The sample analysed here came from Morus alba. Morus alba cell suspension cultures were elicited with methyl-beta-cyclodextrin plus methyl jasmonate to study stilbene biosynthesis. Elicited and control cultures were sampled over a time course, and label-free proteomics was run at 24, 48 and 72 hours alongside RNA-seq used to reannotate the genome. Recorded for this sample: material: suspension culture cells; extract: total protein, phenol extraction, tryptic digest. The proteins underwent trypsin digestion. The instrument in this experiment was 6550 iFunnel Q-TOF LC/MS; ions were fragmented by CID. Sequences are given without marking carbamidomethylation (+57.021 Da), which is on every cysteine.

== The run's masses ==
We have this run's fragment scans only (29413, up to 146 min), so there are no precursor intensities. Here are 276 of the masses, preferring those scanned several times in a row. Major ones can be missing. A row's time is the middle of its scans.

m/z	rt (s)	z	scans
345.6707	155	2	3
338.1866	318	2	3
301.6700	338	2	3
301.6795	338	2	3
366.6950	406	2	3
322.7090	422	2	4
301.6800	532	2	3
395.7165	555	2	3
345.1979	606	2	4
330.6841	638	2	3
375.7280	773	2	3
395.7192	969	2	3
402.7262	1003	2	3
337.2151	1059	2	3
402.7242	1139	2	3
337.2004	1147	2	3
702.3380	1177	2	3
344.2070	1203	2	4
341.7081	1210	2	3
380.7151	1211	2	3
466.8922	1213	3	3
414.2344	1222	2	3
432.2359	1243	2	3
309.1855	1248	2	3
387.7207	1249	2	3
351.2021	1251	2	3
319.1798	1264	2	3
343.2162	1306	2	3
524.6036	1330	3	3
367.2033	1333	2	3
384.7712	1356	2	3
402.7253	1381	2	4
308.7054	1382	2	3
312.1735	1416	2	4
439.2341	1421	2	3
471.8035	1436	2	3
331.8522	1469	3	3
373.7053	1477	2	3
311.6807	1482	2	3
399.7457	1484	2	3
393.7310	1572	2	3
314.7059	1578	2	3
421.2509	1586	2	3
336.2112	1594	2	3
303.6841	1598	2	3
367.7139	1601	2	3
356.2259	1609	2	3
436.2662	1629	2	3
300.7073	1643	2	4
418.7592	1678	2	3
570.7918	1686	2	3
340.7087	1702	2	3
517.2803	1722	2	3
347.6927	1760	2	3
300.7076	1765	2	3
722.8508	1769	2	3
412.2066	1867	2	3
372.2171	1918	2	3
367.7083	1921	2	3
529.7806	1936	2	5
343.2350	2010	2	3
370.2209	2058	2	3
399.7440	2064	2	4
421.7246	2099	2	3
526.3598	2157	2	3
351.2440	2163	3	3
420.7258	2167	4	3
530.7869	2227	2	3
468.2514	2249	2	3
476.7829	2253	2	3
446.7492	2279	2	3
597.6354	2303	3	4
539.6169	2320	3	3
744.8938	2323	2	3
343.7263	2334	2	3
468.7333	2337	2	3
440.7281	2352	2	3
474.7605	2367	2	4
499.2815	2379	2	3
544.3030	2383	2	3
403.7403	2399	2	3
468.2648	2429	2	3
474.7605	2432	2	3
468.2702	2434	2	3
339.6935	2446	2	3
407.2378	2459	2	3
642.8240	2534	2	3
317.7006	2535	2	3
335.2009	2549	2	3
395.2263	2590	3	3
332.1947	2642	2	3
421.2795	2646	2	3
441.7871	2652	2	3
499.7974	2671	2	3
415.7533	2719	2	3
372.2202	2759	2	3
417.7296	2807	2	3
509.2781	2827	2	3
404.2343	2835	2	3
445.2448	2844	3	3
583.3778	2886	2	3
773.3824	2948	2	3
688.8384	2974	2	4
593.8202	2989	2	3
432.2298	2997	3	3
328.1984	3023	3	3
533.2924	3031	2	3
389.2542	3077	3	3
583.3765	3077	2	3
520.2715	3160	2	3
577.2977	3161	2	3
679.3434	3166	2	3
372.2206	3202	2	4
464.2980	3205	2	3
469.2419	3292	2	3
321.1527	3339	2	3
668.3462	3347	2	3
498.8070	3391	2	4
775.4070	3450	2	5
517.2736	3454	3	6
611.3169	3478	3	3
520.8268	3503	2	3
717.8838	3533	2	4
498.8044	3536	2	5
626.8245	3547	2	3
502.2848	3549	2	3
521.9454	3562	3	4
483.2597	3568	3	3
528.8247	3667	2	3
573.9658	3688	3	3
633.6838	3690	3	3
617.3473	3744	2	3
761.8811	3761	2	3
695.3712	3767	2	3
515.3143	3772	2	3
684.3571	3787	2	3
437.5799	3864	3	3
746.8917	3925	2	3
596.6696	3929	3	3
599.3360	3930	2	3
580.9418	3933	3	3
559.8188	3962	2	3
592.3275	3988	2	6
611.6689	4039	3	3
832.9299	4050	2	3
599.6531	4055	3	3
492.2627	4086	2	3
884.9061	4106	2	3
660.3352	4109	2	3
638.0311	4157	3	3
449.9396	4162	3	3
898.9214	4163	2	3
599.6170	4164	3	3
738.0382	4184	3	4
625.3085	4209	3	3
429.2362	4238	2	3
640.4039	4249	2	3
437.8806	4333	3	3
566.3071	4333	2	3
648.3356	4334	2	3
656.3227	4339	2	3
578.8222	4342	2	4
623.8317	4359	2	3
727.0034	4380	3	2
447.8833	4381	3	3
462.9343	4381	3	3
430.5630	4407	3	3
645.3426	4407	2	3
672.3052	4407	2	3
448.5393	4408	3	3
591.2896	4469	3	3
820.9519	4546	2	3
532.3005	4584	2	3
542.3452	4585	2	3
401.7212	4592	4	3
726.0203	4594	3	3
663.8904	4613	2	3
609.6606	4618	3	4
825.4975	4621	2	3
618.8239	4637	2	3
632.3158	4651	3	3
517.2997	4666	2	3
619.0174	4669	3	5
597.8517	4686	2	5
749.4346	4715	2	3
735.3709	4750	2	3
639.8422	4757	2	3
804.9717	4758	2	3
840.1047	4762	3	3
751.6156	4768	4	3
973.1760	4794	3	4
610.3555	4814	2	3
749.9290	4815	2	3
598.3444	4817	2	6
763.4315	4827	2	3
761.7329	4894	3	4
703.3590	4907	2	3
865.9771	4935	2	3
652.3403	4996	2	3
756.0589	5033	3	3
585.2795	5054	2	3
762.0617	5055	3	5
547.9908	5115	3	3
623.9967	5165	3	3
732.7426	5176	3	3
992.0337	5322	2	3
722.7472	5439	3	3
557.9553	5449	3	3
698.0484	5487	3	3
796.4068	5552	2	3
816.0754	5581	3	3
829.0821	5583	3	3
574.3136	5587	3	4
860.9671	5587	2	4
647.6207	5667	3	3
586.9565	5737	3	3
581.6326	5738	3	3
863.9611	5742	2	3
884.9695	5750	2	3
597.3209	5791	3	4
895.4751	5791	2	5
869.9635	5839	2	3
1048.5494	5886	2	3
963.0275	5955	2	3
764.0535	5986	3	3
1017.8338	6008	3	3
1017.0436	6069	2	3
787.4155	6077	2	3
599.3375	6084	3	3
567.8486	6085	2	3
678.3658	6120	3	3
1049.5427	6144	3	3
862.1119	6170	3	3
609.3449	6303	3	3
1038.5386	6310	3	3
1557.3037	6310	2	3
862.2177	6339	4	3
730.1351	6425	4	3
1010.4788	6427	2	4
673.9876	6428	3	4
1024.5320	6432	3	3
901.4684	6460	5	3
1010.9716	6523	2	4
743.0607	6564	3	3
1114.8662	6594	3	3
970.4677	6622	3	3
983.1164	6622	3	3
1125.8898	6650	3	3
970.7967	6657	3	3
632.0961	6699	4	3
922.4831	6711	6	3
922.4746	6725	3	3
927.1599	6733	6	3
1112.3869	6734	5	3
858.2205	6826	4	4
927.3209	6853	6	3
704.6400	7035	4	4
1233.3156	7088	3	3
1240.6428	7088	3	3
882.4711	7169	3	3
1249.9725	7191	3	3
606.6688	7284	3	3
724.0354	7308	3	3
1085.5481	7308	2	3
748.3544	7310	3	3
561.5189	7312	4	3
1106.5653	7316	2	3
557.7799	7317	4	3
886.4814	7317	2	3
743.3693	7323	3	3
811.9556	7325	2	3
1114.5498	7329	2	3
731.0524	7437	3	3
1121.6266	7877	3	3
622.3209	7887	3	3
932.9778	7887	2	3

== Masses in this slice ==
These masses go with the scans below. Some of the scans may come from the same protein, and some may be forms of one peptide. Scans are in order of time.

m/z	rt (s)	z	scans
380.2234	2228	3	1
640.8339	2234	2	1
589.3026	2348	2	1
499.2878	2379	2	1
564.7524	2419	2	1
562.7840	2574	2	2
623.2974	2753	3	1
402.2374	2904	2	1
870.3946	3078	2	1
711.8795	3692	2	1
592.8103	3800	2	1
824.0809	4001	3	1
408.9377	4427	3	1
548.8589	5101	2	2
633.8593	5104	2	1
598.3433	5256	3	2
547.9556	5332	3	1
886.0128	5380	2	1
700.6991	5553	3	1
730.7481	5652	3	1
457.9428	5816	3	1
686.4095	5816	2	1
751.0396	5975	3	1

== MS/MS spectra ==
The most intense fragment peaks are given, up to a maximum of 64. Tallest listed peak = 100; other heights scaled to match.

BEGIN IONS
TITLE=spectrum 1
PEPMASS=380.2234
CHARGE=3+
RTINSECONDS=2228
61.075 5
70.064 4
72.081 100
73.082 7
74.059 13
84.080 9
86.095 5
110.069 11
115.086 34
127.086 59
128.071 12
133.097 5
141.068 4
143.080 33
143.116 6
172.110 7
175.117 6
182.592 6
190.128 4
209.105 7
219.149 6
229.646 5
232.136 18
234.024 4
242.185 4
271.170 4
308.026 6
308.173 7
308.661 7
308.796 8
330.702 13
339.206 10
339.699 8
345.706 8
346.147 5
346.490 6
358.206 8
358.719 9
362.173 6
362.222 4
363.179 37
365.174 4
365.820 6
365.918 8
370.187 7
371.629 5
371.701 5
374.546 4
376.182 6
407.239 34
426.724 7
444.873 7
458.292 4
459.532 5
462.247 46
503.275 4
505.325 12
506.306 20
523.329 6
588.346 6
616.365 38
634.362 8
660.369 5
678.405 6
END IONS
Proposed sequence: HAVVVK[+43.0058]VMGR (90%)
Source protein: Nicotinamide mononucleotide adenylyltransferase 1 (L484_004025, W9RZ99, Morus notabilis)
Ion assignments: imm. V at 72.081; y4 at 462.247; y3 at 363.179; b4 at 407.239; b5 at 506.306; imm. H at 110.069; b6^2 at 339.206; b2 at 209.105; y5-NH3^2 at 308.661; b3 at 308.173; y1 at 175.117; precursor-NH3^3 at 374.546

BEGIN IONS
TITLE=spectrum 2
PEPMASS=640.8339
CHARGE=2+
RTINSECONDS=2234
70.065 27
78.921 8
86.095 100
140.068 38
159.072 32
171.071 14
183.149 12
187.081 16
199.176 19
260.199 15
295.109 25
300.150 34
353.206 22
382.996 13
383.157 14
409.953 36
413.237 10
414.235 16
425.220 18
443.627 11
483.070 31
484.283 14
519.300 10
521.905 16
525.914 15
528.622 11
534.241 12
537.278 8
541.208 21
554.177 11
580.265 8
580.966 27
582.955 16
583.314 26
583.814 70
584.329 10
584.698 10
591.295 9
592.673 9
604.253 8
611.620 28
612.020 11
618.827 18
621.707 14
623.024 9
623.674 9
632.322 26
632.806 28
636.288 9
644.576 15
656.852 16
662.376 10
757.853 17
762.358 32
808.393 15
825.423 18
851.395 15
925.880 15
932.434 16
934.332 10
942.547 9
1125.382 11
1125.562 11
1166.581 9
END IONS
Proposed sequence: DALLAYDSTRR (90%)
Source protein: Annexin (L484_022108, W9QYY2, Morus notabilis)
Ion assignments: imm. L/I at 86.095; b3 at 300.150; a2 at 159.072; b7 at 762.358; precursor-NH3^2 at 632.322; y10^2 at 583.314; b9-H2O at 932.434; y7-NH3 at 851.395; b5 at 484.283; b4 at 413.237; y4 at 519.300

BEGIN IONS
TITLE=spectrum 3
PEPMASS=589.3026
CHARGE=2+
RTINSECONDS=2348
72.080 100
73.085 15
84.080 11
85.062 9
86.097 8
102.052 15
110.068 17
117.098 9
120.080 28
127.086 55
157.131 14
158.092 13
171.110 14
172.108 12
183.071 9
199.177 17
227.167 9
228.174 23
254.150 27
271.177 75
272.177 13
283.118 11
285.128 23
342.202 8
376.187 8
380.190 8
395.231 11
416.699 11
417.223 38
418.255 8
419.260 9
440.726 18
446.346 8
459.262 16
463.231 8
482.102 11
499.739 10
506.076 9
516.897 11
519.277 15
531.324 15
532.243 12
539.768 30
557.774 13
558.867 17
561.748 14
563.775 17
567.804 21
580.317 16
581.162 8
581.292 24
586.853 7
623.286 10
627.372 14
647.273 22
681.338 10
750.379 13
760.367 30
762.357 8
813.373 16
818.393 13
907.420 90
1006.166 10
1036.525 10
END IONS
Proposed sequence: VK[+43.0058]FLDDQNR (90%)
Source protein: Nicotinamide mononucleotide adenylyltransferase 1 (L484_004025, W9RZ99, Morus notabilis)
Ion assignments: imm. V at 72.080; y7 at 907.420; b2 at 271.177; y3 at 417.223; y6 at 760.367; y8^2 at 539.768; imm. F at 120.080; b2-NH3 at 254.150; y5 at 647.273; b4 at 531.324; y1-NH3 at 158.092; y4 at 532.243; int(FLD) at 376.187; imm. L/I at 86.097

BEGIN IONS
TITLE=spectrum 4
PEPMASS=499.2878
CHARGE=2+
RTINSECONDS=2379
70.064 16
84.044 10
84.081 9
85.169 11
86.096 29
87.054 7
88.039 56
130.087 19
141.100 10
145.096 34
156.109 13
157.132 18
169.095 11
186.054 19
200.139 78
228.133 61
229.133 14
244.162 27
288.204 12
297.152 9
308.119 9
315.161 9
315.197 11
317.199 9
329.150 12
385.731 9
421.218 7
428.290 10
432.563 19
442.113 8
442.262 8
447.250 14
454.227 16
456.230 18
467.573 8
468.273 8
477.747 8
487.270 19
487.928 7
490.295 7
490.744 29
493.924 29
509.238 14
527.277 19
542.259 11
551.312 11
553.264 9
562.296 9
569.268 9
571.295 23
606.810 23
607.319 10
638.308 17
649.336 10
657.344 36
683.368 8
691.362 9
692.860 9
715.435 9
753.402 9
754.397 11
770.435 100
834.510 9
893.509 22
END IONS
Proposed sequence: NINEVLAPK (95%)
Source protein: phosphopyruvate hydratase (L484_004312, W9SEQ1, Morus notabilis)
Ion assignments: y7 at 770.435; a2 at 200.139; b2 at 228.133; imm. L/I at 86.096; y2 at 244.162; y1-NH3 at 130.087; imm. P at 70.064; b7 at 754.397; y3 at 315.197; y4 at 428.290; imm. E-H2O at 84.044; imm. K-NH3 at 84.081; y7-NH3 at 753.402; b5-NH3 at 553.264; y7^2 at 385.731; b6 at 683.368; y8^2 at 442.262; a1 at 87.054

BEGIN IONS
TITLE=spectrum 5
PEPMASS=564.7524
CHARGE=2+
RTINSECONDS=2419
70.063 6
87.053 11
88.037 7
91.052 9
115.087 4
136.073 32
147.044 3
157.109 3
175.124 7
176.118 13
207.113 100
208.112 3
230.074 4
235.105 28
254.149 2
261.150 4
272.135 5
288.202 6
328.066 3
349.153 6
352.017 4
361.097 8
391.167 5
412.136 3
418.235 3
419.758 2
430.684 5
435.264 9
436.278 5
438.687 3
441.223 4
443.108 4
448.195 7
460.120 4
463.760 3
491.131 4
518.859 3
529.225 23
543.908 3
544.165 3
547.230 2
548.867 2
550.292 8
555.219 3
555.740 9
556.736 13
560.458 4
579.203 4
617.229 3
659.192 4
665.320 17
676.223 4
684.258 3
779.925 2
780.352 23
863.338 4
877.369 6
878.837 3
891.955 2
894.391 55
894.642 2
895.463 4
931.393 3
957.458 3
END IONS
Proposed sequence: AYNDDDFIR (99%)
Source protein: Annexin (L484_022108, W9QYY2, Morus notabilis)
Ion assignments: a2 at 207.113; y7 at 894.391; imm. Y at 136.073; b2 at 235.105; y6 at 780.352; y8^2 at 529.225; y5 at 665.320; precursor-H2O^2 at 555.740; y3 at 435.264; y4 at 550.292; y2 at 288.202; b3 at 349.153; y7-NH3 at 877.369; b5 at 579.203; int(ND) at 230.074; b6-H2O at 676.223; y3-NH3 at 418.235; y1-H2O at 157.109; y7-H2O^2 at 438.687

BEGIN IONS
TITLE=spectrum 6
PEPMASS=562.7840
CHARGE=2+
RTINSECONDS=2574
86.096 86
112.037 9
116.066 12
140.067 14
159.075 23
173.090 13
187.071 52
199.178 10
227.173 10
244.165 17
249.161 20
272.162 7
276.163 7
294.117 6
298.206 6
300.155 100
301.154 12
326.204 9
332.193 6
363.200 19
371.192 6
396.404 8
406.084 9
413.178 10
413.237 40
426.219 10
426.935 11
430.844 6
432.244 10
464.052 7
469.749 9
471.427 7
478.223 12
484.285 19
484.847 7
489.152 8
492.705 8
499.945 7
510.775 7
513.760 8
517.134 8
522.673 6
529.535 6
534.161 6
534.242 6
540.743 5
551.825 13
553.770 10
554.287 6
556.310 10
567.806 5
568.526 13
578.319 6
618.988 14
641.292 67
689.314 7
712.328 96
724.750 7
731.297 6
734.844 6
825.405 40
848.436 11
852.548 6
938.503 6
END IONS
Compared with scan 2, this peptide measures about 156.10 Da lighter. Shared peaks include scan 2's b3, b4 and b5. Shifted by that mass: that scan's y4 to 363.200 (y3 here).
Proposed sequence: DALLAYDSTR (99%)
Source protein: Annexin (L484_022108, W9QYY2, Morus notabilis)
Ion assignments: b3 at 300.155; y6 at 712.328; imm. L/I at 86.096; y5 at 641.292; b2 at 187.071; y7 at 825.405; b4 at 413.237; a2 at 159.075; y3 at 363.200; b5 at 484.285; y4 at 478.223; int(LL-CO) at 199.178; precursor-H2O^2 at 553.770; int(LL) at 227.173; y8^2 at 469.749; y2 at 276.163; a3 at 272.162; y8 at 938.503

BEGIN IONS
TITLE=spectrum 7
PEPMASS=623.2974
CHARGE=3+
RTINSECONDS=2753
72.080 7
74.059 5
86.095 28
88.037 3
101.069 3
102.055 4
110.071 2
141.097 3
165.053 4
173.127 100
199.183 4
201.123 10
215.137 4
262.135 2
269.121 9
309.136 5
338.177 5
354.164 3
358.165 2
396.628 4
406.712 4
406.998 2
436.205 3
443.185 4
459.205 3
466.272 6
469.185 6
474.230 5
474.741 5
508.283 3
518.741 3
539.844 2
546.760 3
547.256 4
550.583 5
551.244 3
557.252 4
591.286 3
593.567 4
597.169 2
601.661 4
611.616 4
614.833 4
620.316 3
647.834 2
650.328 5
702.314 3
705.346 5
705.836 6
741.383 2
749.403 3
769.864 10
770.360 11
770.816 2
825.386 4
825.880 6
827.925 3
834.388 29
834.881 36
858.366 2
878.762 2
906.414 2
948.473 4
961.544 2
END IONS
Proposed sequence: SIEEDIAYHATGDYRK (99%)
Source protein: Annexin (L484_022108, W9QYY2, Morus notabilis)
Ion assignments: a2 at 173.127; y14^2 at 834.388; imm. L/I at 86.095; y13^2 iso1 at 770.360; y13^2 at 769.864; b2 at 201.123; y14-NH3^2 at 825.880; y3 at 466.272; y8^2 at 474.230; y1^2 at 74.059; y12^2 at 705.346; y9-NH3^2 at 547.256; y14-H2O^2 at 825.386; imm. E at 102.055; y10^2 at 591.286; y5-H2O at 620.316; b4 at 459.205; y9-H2O^2 at 546.760; y11^2 at 647.834; imm. H at 110.071

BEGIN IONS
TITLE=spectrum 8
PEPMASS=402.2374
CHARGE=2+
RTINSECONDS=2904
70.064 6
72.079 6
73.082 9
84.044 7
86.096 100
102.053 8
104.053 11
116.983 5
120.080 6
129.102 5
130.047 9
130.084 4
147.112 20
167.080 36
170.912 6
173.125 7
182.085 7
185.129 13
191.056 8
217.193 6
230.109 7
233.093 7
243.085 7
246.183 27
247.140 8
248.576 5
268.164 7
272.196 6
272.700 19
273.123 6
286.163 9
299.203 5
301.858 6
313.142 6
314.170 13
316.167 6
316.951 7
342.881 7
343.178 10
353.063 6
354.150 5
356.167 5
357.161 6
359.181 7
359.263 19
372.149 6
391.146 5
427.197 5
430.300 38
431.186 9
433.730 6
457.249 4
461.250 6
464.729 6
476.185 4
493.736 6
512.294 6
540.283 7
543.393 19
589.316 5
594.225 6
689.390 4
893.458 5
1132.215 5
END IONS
Proposed sequence: EMLAIVK (65%); EMLALVK (30%)
Leucine and isoleucine cannot be told apart here.
Source protein: Phospholipase-like protein (L484_008367, W9SLU2, Morus notabilis)
Ion assignments, assuming the first: imm. L/I at 86.096; y4 at 430.300; y2 at 246.183; y1 at 147.112; y3 at 359.263; int(LA) at 185.129; imm. M at 104.053; a1 at 102.053; b5-H2O at 540.283; a2 at 233.093; imm. E-H2O at 84.044; imm. V at 72.079; int(MLA) at 316.167; y5^2 at 272.196; b4-H2O at 427.197; y1-H2O at 129.102; b3-H2O at 356.167; y1-NH3 at 130.084

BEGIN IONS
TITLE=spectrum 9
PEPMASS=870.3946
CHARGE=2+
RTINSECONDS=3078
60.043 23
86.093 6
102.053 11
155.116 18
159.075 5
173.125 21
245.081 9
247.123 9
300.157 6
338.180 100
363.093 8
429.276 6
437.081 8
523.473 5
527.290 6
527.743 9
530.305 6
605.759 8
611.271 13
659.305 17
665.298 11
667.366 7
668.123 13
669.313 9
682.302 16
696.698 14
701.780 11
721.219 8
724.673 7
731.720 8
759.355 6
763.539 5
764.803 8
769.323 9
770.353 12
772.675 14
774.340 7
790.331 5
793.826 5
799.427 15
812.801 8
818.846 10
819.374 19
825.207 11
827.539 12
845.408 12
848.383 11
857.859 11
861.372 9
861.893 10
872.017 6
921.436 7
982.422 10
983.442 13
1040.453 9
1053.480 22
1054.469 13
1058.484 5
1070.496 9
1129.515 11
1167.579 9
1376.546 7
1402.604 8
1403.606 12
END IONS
Proposed sequence: SIEEDIAYHATGDYR (99%)
Source protein: Annexin (L484_022108, W9QYY2, Morus notabilis)
Ion assignments: y2 at 338.180; imm. S at 60.043; y9 at 1053.480; a2 at 173.125; y7 at 819.374; y6 at 682.302; y5 at 611.271; b13 iso1 at 1403.606; y13^2 at 770.353; y6-NH3 at 665.298; b10 at 1129.515; precursor-NH3^2 at 861.893; y8 at 982.422; b9-H2O at 1040.453; b6-H2O at 669.313; b13 at 1402.604; b14-H2O^2 at 774.340; b8 at 921.436; int(DIA) at 300.157; b9 at 1058.484

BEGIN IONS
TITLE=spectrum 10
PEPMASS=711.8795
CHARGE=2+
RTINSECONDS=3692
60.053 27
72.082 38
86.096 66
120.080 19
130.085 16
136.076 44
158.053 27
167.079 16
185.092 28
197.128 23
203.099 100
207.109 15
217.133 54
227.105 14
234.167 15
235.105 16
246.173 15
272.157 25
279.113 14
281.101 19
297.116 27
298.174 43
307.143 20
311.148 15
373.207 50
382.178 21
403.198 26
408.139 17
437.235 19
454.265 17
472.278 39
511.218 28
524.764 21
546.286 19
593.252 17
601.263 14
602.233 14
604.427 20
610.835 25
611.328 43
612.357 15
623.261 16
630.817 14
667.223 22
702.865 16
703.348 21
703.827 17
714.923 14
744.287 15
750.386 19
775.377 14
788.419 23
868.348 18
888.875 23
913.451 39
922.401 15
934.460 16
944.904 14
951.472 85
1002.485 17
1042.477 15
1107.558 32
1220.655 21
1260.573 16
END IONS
Proposed sequence: TTIGVYLEDNAVK (99%)
Source protein: Chalcone-flavonone isomerase family protein (CHI, I4CHN2, Morus alba)
Ion assignments: b2 at 203.099; y8 at 951.472; imm. L/I at 86.096; b4 at 373.207; imm. Y at 136.076; b3-H2O at 298.174; b5 at 472.278; imm. V at 72.082; y10 at 1107.558; b2-H2O at 185.092; y11^2 at 610.835; y7 at 788.419; y11 at 1220.655; y5 at 546.286; b5-H2O at 454.265; precursor-H2O^2 at 702.865; y1-NH3 at 130.085; y8-NH3 at 934.460

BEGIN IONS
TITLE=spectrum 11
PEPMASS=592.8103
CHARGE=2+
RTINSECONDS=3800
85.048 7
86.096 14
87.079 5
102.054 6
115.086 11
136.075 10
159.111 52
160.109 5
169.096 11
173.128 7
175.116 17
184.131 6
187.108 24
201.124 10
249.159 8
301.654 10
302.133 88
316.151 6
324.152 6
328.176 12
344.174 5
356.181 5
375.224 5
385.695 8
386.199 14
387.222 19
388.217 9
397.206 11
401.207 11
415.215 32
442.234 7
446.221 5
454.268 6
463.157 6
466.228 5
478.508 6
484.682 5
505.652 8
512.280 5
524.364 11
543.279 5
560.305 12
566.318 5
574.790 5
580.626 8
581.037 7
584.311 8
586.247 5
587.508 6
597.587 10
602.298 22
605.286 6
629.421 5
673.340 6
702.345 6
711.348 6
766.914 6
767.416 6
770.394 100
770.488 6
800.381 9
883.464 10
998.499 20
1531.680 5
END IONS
Proposed sequence: SVDLPAPWSGR (99%)
Source protein: Thaumatin-like protein (L484_022592, W9RGH5, Morus notabilis)
Ion assignments: y7 at 770.394; b3 at 302.133; a2 at 159.111; b4 at 415.215; b2 at 187.108; y5 at 602.298; y9 at 998.499; a4 at 387.222; y1 at 175.116; imm. L/I at 86.096; y6-H2O^2 at 328.176; b2-H2O at 169.096; b4-H2O at 397.206; y5^2 at 301.654; y8 at 883.464; y7^2 at 385.695; y8^2 at 442.234; y6 at 673.340; b5 at 512.280

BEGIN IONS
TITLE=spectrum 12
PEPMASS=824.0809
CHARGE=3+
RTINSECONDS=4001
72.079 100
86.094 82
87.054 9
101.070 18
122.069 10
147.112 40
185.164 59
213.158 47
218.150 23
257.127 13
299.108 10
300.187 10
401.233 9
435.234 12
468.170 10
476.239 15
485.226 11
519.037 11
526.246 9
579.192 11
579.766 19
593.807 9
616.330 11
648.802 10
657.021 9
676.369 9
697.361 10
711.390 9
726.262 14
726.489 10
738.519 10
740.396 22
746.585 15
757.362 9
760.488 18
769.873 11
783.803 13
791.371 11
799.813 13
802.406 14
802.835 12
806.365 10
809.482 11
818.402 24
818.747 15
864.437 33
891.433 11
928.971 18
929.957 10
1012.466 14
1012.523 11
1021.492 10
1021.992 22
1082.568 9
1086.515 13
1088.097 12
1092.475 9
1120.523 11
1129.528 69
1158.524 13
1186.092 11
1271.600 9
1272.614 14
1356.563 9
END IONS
Proposed sequence: VLSENAETLELISQHQAMEEAK (99%)
Source protein: Phospholipase-like protein (L484_008367, W9SLU2, Morus notabilis)
Ion assignments: imm. V at 72.079; imm. L/I at 86.094; y20^2 at 1129.528; a2 at 185.164; b2 at 213.158; y1 at 147.112; y15^2 at 864.437; precursor-NH3^3 at 818.402; y2 at 218.150; y18^2 iso1 at 1021.992; y10^2 at 579.766; y16^2 at 928.971; imm. Q at 101.070; y4 at 476.239; b10 at 1086.515; y10 at 1158.524; y21^2 at 1186.092; y20-H2O^2 at 1120.523; y18^2 at 1021.492; y7 at 806.365; b3 at 300.187; b5-NH3 at 526.246; y13^2 at 757.362; imm. N at 87.054; y11 at 1271.600

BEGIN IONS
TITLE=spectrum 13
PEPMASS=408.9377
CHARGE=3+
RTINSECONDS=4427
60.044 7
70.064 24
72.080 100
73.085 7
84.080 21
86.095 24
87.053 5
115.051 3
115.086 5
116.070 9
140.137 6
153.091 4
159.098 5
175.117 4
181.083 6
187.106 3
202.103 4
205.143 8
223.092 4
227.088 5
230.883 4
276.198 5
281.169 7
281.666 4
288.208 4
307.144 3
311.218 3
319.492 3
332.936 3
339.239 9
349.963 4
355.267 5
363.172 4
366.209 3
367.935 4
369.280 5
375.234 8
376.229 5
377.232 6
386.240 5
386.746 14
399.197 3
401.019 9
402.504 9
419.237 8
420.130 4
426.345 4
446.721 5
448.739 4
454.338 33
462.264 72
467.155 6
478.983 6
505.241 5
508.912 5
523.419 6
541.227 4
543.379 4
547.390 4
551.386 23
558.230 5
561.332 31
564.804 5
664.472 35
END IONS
Proposed sequence: KLLVPLVSSLR (99%)
Source protein: Annexin (L484_022108, W9QYY2, Morus notabilis)
Ion assignments: imm. V at 72.080; y4 at 462.264; b6 at 664.472; b4 at 454.338; y5 at 561.332; imm. P at 70.064; imm. L/I at 86.095; b5 at 551.386; imm. K-NH3 at 84.080; y3 at 375.234; y5^2 at 281.169; imm. S at 60.044; imm. V iso1 at 73.085; y7-H2O^2 at 377.232; b3 at 355.267; b5^2 at 276.198; y7^2 at 386.240; y1 at 175.117; int(VS) at 187.106

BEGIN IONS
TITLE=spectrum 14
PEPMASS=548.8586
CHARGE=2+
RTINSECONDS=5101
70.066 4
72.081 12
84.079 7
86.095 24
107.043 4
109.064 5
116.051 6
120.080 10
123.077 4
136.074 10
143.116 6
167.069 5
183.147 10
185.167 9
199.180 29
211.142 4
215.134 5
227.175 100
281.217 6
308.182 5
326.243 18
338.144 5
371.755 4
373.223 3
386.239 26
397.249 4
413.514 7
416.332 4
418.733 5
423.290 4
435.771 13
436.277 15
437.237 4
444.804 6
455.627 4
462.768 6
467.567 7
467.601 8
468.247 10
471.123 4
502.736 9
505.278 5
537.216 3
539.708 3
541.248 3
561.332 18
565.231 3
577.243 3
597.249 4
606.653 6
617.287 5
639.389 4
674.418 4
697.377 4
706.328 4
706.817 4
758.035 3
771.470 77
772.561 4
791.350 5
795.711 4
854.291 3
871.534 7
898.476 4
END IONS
Relative to scan 13, this peptide measures about 128.09 Da lighter. Recurring here: scan 13's y5 and y7^2. Moved by the same mass: that scan's b3 to 227.175 (b2 here), b4 to 326.243 (b3 here).
Proposed sequence: LLVPLVSSLR (90%)
Source protein: Annexin (L484_022108, W9QYY2, Morus notabilis)
Ion assignments: b2 at 227.175; y7 at 771.470; a2 at 199.180; y7^2 at 386.239; imm. L/I at 86.095; y5 at 561.332; b3 at 326.243; y8^2 at 435.771; imm. V at 72.081; int(PL-CO) at 183.147; int(PL) at 211.142; y6 at 674.418; imm. P at 70.066

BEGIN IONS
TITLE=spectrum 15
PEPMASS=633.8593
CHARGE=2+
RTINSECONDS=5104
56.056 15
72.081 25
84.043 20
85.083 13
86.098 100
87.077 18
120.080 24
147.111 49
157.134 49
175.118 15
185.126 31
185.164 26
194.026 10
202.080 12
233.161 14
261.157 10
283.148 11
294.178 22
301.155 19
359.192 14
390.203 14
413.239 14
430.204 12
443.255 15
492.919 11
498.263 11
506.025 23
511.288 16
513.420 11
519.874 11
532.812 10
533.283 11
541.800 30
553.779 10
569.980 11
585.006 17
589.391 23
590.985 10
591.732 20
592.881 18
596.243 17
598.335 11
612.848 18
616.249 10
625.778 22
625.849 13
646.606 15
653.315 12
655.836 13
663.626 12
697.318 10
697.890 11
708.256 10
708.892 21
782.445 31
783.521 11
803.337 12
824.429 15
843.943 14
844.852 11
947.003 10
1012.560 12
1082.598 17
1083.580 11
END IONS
Proposed sequence: AIEK[+43.0058]FIEVFK (85%); something else (15%)
Source protein: Chalcone-flavonone isomerase family protein (CHI, I4CHN2, Morus alba)
Ion assignments: imm. L/I at 86.098; y1 at 147.111; a2 at 157.134; y6 at 782.445; b2 at 185.126; y8^2 at 541.800; imm. V at 72.081; imm. F at 120.080; y2 at 294.178; imm. E-H2O at 84.043; y8 at 1082.598; y8-NH3^2 at 533.283; y9^2 at 598.335

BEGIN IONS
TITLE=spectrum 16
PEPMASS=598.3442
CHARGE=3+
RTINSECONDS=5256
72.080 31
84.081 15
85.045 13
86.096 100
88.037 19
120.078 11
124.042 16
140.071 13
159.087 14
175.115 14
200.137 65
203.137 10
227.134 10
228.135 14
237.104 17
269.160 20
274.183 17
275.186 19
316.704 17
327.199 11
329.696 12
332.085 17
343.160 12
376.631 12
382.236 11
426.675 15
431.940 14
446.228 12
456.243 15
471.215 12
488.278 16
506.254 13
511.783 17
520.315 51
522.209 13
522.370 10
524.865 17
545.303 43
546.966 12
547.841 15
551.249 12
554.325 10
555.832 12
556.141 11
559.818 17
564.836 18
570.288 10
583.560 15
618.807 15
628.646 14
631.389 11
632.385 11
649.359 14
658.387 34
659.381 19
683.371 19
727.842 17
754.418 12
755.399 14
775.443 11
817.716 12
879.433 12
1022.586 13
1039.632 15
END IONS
Relative to scan 4, this peptide measures about 795.45 Da heavier. The peaks in common include scan 4's b2 and b6. Moved by the same mass: that scan's y2 to 1039.632 (y9 here).
Proposed sequence: NINEVLAPK[+43.0058]LIGVDVR (90%)
Source protein: phosphopyruvate hydratase (L484_004312, W9SEQ1, Morus notabilis)
Ion assignments: imm. L/I at 86.096; a2 at 200.137; y9^2 at 520.315; y5 at 545.303; y6 at 658.387; imm. V at 72.080; int(PK[+43.0058]) at 269.160; b6 at 683.371; y2 at 274.183; b9^2 at 511.783; b10-NH3^2 at 559.818; y4 at 488.278; int(INEV) at 456.243; y9 at 1039.632; b2 at 228.135; y9-NH3 at 1022.586; y10^2 at 555.832; b4 at 471.215; int(NEV) at 343.160; y6^2 at 329.696; b7 at 754.418; b5 at 570.288

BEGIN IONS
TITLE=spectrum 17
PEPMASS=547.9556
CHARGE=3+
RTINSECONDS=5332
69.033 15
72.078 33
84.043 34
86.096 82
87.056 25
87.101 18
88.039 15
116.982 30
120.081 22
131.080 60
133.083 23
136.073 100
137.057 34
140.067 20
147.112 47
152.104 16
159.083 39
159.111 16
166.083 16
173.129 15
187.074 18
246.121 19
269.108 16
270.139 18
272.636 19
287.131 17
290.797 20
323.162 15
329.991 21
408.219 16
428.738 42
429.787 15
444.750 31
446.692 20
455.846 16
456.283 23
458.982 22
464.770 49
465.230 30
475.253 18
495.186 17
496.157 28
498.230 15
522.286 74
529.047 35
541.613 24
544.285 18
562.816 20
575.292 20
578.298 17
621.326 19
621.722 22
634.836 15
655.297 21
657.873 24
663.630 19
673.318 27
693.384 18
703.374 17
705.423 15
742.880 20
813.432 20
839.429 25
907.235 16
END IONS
Proposed sequence: SAQSLGELYK[+43.0058]EFVK (60%); SAQSLGELYKEFVK[+43.0058] (30%)
Localization is not certain.
Source protein: phosphopyruvate hydratase (L484_004312, W9SEQ1, Morus notabilis)
Ion assignments, assuming the first: imm. Y at 136.073; imm. L/I at 86.096; y4 at 522.286; a2 at 131.080; y1 at 147.112; y6^2 at 428.738; imm. E-H2O at 84.043; imm. V at 72.078; b7 at 673.318; y6-NH3 at 839.429; imm. F at 120.081; b7-H2O at 655.297; y5 at 693.384; y9^2 at 578.298; b3 at 287.131; y10^2 at 634.836

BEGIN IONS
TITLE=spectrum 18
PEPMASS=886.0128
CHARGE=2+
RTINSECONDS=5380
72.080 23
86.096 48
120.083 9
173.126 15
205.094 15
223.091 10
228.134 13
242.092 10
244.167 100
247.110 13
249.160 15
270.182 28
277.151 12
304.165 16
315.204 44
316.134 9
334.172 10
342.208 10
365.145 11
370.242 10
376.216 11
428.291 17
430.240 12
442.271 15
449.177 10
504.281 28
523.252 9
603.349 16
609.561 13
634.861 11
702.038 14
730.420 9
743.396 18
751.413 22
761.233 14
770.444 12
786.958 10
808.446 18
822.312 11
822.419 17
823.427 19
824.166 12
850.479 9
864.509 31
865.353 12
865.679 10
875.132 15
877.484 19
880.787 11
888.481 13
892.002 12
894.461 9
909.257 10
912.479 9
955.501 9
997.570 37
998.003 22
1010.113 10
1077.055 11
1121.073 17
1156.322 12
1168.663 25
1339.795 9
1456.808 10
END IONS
Relative to scan 4, this peptide measures about 773.45 Da heavier. The peaks in common include scan 4's y2, y3, y4, y7 and y8^2. Moved by the same mass: scan 4's b6 to 1456.808 (b13 here).
Proposed sequence: GVLYAVK[+43.0058]NINEVLAPK (90%)
Source protein: phosphopyruvate hydratase (L484_004312, W9SEQ1, Morus notabilis)
Ion assignments: y2 at 244.167; imm. L/I at 86.096; y3 at 315.204; y9 at 997.570; b3 at 270.182; b5 at 504.281; y10 at 1168.663; imm. V at 72.080; y13^2 at 751.413; precursor-NH3^2 at 877.484; y4 at 428.291; b6 at 603.349; y8^2 at 442.271; b8 at 888.481; int(NI) at 228.134; y7 at 770.444; b13 at 1456.808

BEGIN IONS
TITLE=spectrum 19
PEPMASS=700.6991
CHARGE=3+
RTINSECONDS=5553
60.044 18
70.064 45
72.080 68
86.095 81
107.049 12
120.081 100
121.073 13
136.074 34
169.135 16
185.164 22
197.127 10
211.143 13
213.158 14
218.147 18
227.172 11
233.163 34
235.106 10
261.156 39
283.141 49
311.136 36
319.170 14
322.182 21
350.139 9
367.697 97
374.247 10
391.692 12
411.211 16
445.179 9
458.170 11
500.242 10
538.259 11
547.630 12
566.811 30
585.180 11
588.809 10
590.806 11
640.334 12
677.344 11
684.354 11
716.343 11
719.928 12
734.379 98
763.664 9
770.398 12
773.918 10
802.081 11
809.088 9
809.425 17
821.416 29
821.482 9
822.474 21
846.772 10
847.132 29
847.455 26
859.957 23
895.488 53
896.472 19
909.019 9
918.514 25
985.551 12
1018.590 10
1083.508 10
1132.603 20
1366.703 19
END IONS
Proposed sequence: FYAGRPIIVDFSPVTDFR (99%)
Source protein: Splicing factor U2af small subunit B (L484_003564, W9R317, Morus notabilis)
Ion assignments: imm. F at 120.081; y6 at 734.379; y6^2 at 367.697; imm. L/I at 86.095; imm. V at 72.080; y16^2 at 895.488; a2 at 283.141; imm. P at 70.064; b2 at 311.136; imm. Y at 136.074; b10^2 at 566.811; y7 at 821.416; b8 at 918.514; y15^2 at 859.957; int(IV-CO) at 185.164; y2 at 322.182; b10 at 1132.603; b12 at 1366.703; imm. S at 60.044; y7^2 at 411.211; int(IV) at 213.158; y5^2 at 319.170; int(PI) at 211.143; b11^2 at 640.334; y4 at 538.259; int(II) at 227.172; y9 at 1083.508; int(PV) at 197.127; int(YA) at 235.106

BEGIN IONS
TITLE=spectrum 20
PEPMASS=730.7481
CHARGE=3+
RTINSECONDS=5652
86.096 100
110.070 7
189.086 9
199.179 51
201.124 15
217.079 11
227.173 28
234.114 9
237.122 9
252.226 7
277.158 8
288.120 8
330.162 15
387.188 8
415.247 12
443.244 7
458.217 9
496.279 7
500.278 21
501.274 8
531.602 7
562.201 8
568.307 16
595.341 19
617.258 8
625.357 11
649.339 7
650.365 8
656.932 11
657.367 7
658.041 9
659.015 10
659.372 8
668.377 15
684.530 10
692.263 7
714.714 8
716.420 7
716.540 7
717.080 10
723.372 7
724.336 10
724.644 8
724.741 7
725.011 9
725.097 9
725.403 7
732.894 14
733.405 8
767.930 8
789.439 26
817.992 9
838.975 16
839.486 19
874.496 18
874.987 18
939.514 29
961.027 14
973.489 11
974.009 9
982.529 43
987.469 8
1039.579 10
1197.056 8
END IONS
Proposed sequence: no confident match

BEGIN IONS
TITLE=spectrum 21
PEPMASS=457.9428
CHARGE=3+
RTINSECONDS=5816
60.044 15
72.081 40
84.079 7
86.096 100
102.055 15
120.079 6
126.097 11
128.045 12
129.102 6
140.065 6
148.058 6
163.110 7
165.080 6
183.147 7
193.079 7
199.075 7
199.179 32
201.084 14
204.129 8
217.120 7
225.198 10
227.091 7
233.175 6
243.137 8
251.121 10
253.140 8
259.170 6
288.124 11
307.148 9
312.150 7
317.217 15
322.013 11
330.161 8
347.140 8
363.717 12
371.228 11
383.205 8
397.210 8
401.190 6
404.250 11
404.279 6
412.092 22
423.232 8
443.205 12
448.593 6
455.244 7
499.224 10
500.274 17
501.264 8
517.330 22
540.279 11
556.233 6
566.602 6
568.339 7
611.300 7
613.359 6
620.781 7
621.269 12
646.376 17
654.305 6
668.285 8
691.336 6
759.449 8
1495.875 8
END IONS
Proposed sequence: LLSEAVLESIIGK (90%)
Source protein: Chalcone-flavonone isomerase family protein (CHI, I4CHN2, Morus alba)
Ion assignments: imm. L/I at 86.096; imm. V at 72.081; a2 at 199.179; y5 at 517.330; y6 at 646.376; imm. E at 102.055; y3 at 317.217; imm. S at 60.044; y7-H2O^2 at 371.228; y7 at 759.449; imm. K-NH3 at 84.079; y5^2 at 259.170; y1-H2O at 129.102; b6 at 613.359

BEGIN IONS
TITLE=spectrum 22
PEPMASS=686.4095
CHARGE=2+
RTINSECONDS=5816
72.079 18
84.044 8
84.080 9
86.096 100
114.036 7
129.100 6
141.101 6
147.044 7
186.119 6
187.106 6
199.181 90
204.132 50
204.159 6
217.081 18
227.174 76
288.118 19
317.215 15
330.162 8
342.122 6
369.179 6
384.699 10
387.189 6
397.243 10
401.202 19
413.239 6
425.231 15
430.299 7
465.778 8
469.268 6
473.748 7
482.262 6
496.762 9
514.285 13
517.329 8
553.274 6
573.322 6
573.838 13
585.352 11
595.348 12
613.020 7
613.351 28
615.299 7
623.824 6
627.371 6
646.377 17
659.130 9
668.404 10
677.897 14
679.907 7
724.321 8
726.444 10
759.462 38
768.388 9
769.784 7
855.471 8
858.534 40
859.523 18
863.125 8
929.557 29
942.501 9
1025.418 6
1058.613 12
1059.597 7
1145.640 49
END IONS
The same neutral mass as scan 21, in a different charge state and at about the same time. The peaks in common include that scan's b6, y3, y5, y6 and y7.
Proposed sequence: LLSEAVLESIIGK (99%)
Source protein: Chalcone-flavonone isomerase family protein (CHI, I4CHN2, Morus alba)
Ion assignments: imm. L/I at 86.096; a2 at 199.181; b2 at 227.174; y2 at 204.132; y11 at 1145.640; y8 at 858.534; y7 at 759.462; y9 at 929.557; b6 at 613.351; int(LSEA) at 401.202; int(SEA) at 288.118; imm. V at 72.079; int(SE) at 217.081; y6 at 646.377; y3 at 317.215; b4-H2O at 425.231; precursor-NH3^2 at 677.897; b5 at 514.285; y10 at 1058.613; b6-H2O at 595.348; b7 at 726.444; b9 at 942.501; imm. K-NH3 at 84.080; imm. E-H2O at 84.044; b8 at 855.471; int(LSE) at 330.162; y5 at 517.329; y4 at 430.299; y2-NH3 at 187.106; y11^2 at 573.322; int(EAVL) at 413.239; y1-H2O at 129.100

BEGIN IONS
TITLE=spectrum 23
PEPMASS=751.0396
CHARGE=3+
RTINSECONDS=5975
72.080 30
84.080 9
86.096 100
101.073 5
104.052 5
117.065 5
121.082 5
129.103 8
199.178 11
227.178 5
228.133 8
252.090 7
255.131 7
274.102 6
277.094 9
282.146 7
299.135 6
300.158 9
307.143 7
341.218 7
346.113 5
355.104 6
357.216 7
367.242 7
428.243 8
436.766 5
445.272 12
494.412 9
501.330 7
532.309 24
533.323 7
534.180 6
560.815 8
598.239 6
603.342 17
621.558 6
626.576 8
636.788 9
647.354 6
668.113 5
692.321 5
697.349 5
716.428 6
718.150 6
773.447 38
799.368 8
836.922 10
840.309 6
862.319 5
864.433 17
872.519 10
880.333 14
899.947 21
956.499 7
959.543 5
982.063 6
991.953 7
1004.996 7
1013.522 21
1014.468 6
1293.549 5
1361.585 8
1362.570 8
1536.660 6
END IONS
Proposed sequence: SGETEDNFIADLSVGLASGQIK (90%)
Source protein: phosphopyruvate hydratase (L484_004312, W9SEQ1, Morus notabilis)
Ion assignments: imm. L/I at 86.096; y8 at 773.447; imm. V at 72.080; y5 at 532.309; y6 at 603.342; b8 at 880.333; y4 at 445.272; y9 at 872.519; imm. K-NH3 at 84.080; y4-NH3 at 428.243; b13-H2O at 1361.585; y1-H2O at 129.103; b13-NH3 at 1362.570; int(VGLA) at 341.218; y7 at 716.428; b3 at 274.102; a2 at 117.065; b8-H2O at 862.319; y9^2 at 436.766; y10 at 959.543

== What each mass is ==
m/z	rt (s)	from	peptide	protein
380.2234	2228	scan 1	HAVVVK[+43.0058]VMGR	Nicotinamide mononucleotide adenylyltransferase 1 (W9RZ99)
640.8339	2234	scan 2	DALLAYDSTRR	Annexin (W9QYY2)
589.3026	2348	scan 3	VK[+43.0058]FLDDQNR	Nicotinamide mononucleotide adenylyltransferase 1 (W9RZ99)
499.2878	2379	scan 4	NINEVLAPK	phosphopyruvate hydratase (W9SEQ1)
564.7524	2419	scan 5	AYNDDDFIR	Annexin (W9QYY2)
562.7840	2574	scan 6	DALLAYDSTR	Annexin (W9QYY2)
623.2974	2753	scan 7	SIEEDIAYHATGDYRK	Annexin (W9QYY2)
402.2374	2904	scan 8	EMLAIVK (I or L uncertain)	Phospholipase-like protein (W9SLU2)
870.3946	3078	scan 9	SIEEDIAYHATGDYR	Annexin (W9QYY2)
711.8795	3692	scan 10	TTIGVYLEDNAVK	CHI
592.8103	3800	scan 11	SVDLPAPWSGR	Thaumatin-like protein (W9RGH5)
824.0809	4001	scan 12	VLSENAETLELISQHQAMEEAK	Phospholipase-like protein (W9SLU2)
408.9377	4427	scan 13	KLLVPLVSSLR	Annexin (W9QYY2)
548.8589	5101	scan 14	LLVPLVSSLR	Annexin (W9QYY2)
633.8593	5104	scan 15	AIEK[+43.0058]FIEVFK	CHI
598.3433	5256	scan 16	NINEVLAPK[+43.0058]LIGVDVR	phosphopyruvate hydratase (W9SEQ1)
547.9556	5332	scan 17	SAQSLGELYK[+43.0058]EFVK (site uncertain)	phosphopyruvate hydratase (W9SEQ1)
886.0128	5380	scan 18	GVLYAVK[+43.0058]NINEVLAPK	phosphopyruvate hydratase (W9SEQ1)
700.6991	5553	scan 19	FYAGRPIIVDFSPVTDFR	Splicing factor U2af small subunit B (W9R317)
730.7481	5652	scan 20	no label	-
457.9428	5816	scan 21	LLSEAVLESIIGK	CHI
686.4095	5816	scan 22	LLSEAVLESIIGK	CHI
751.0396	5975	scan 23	SGETEDNFIADLSVGLASGQIK	phosphopyruvate hydratase (W9SEQ1)

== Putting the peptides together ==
- Scans 1 and 3: 2 peptides of Nicotinamide mononucleotide adenylyltransferase 1 (L484_004025, W9RZ99, Morus notabilis). These scans cover residues 217-226 and 238-246 of its 275 residues.
- Scans 2, 5, 6, 7, 9, 13 and 14: 7 peptides of Annexin (L484_022108, W9QYY2, Morus notabilis). These scans cover residues 88-98, 132-157 and 183-191 of its 316 residues.
- Scans 4, 16, 17, 18 and 23: 5 peptides of phosphopyruvate hydratase (L484_004312, W9SEQ1, Morus notabilis). These scans cover residues 124-146, 335-348 and 445-466 of its 538 residues.
- Scans 8 and 12: 2 peptides of Phospholipase-like protein (L484_008367, W9SLU2, Morus notabilis). These scans cover residues 339-345 and 360-381 of its 457 residues.
- Scans 10, 15, 21 and 22: 3 peptides of Chalcone-flavonone isomerase family protein (CHI, I4CHN2, Morus alba). These scans cover residues 49-61, 132-141 and 183-195 of its 219 residues.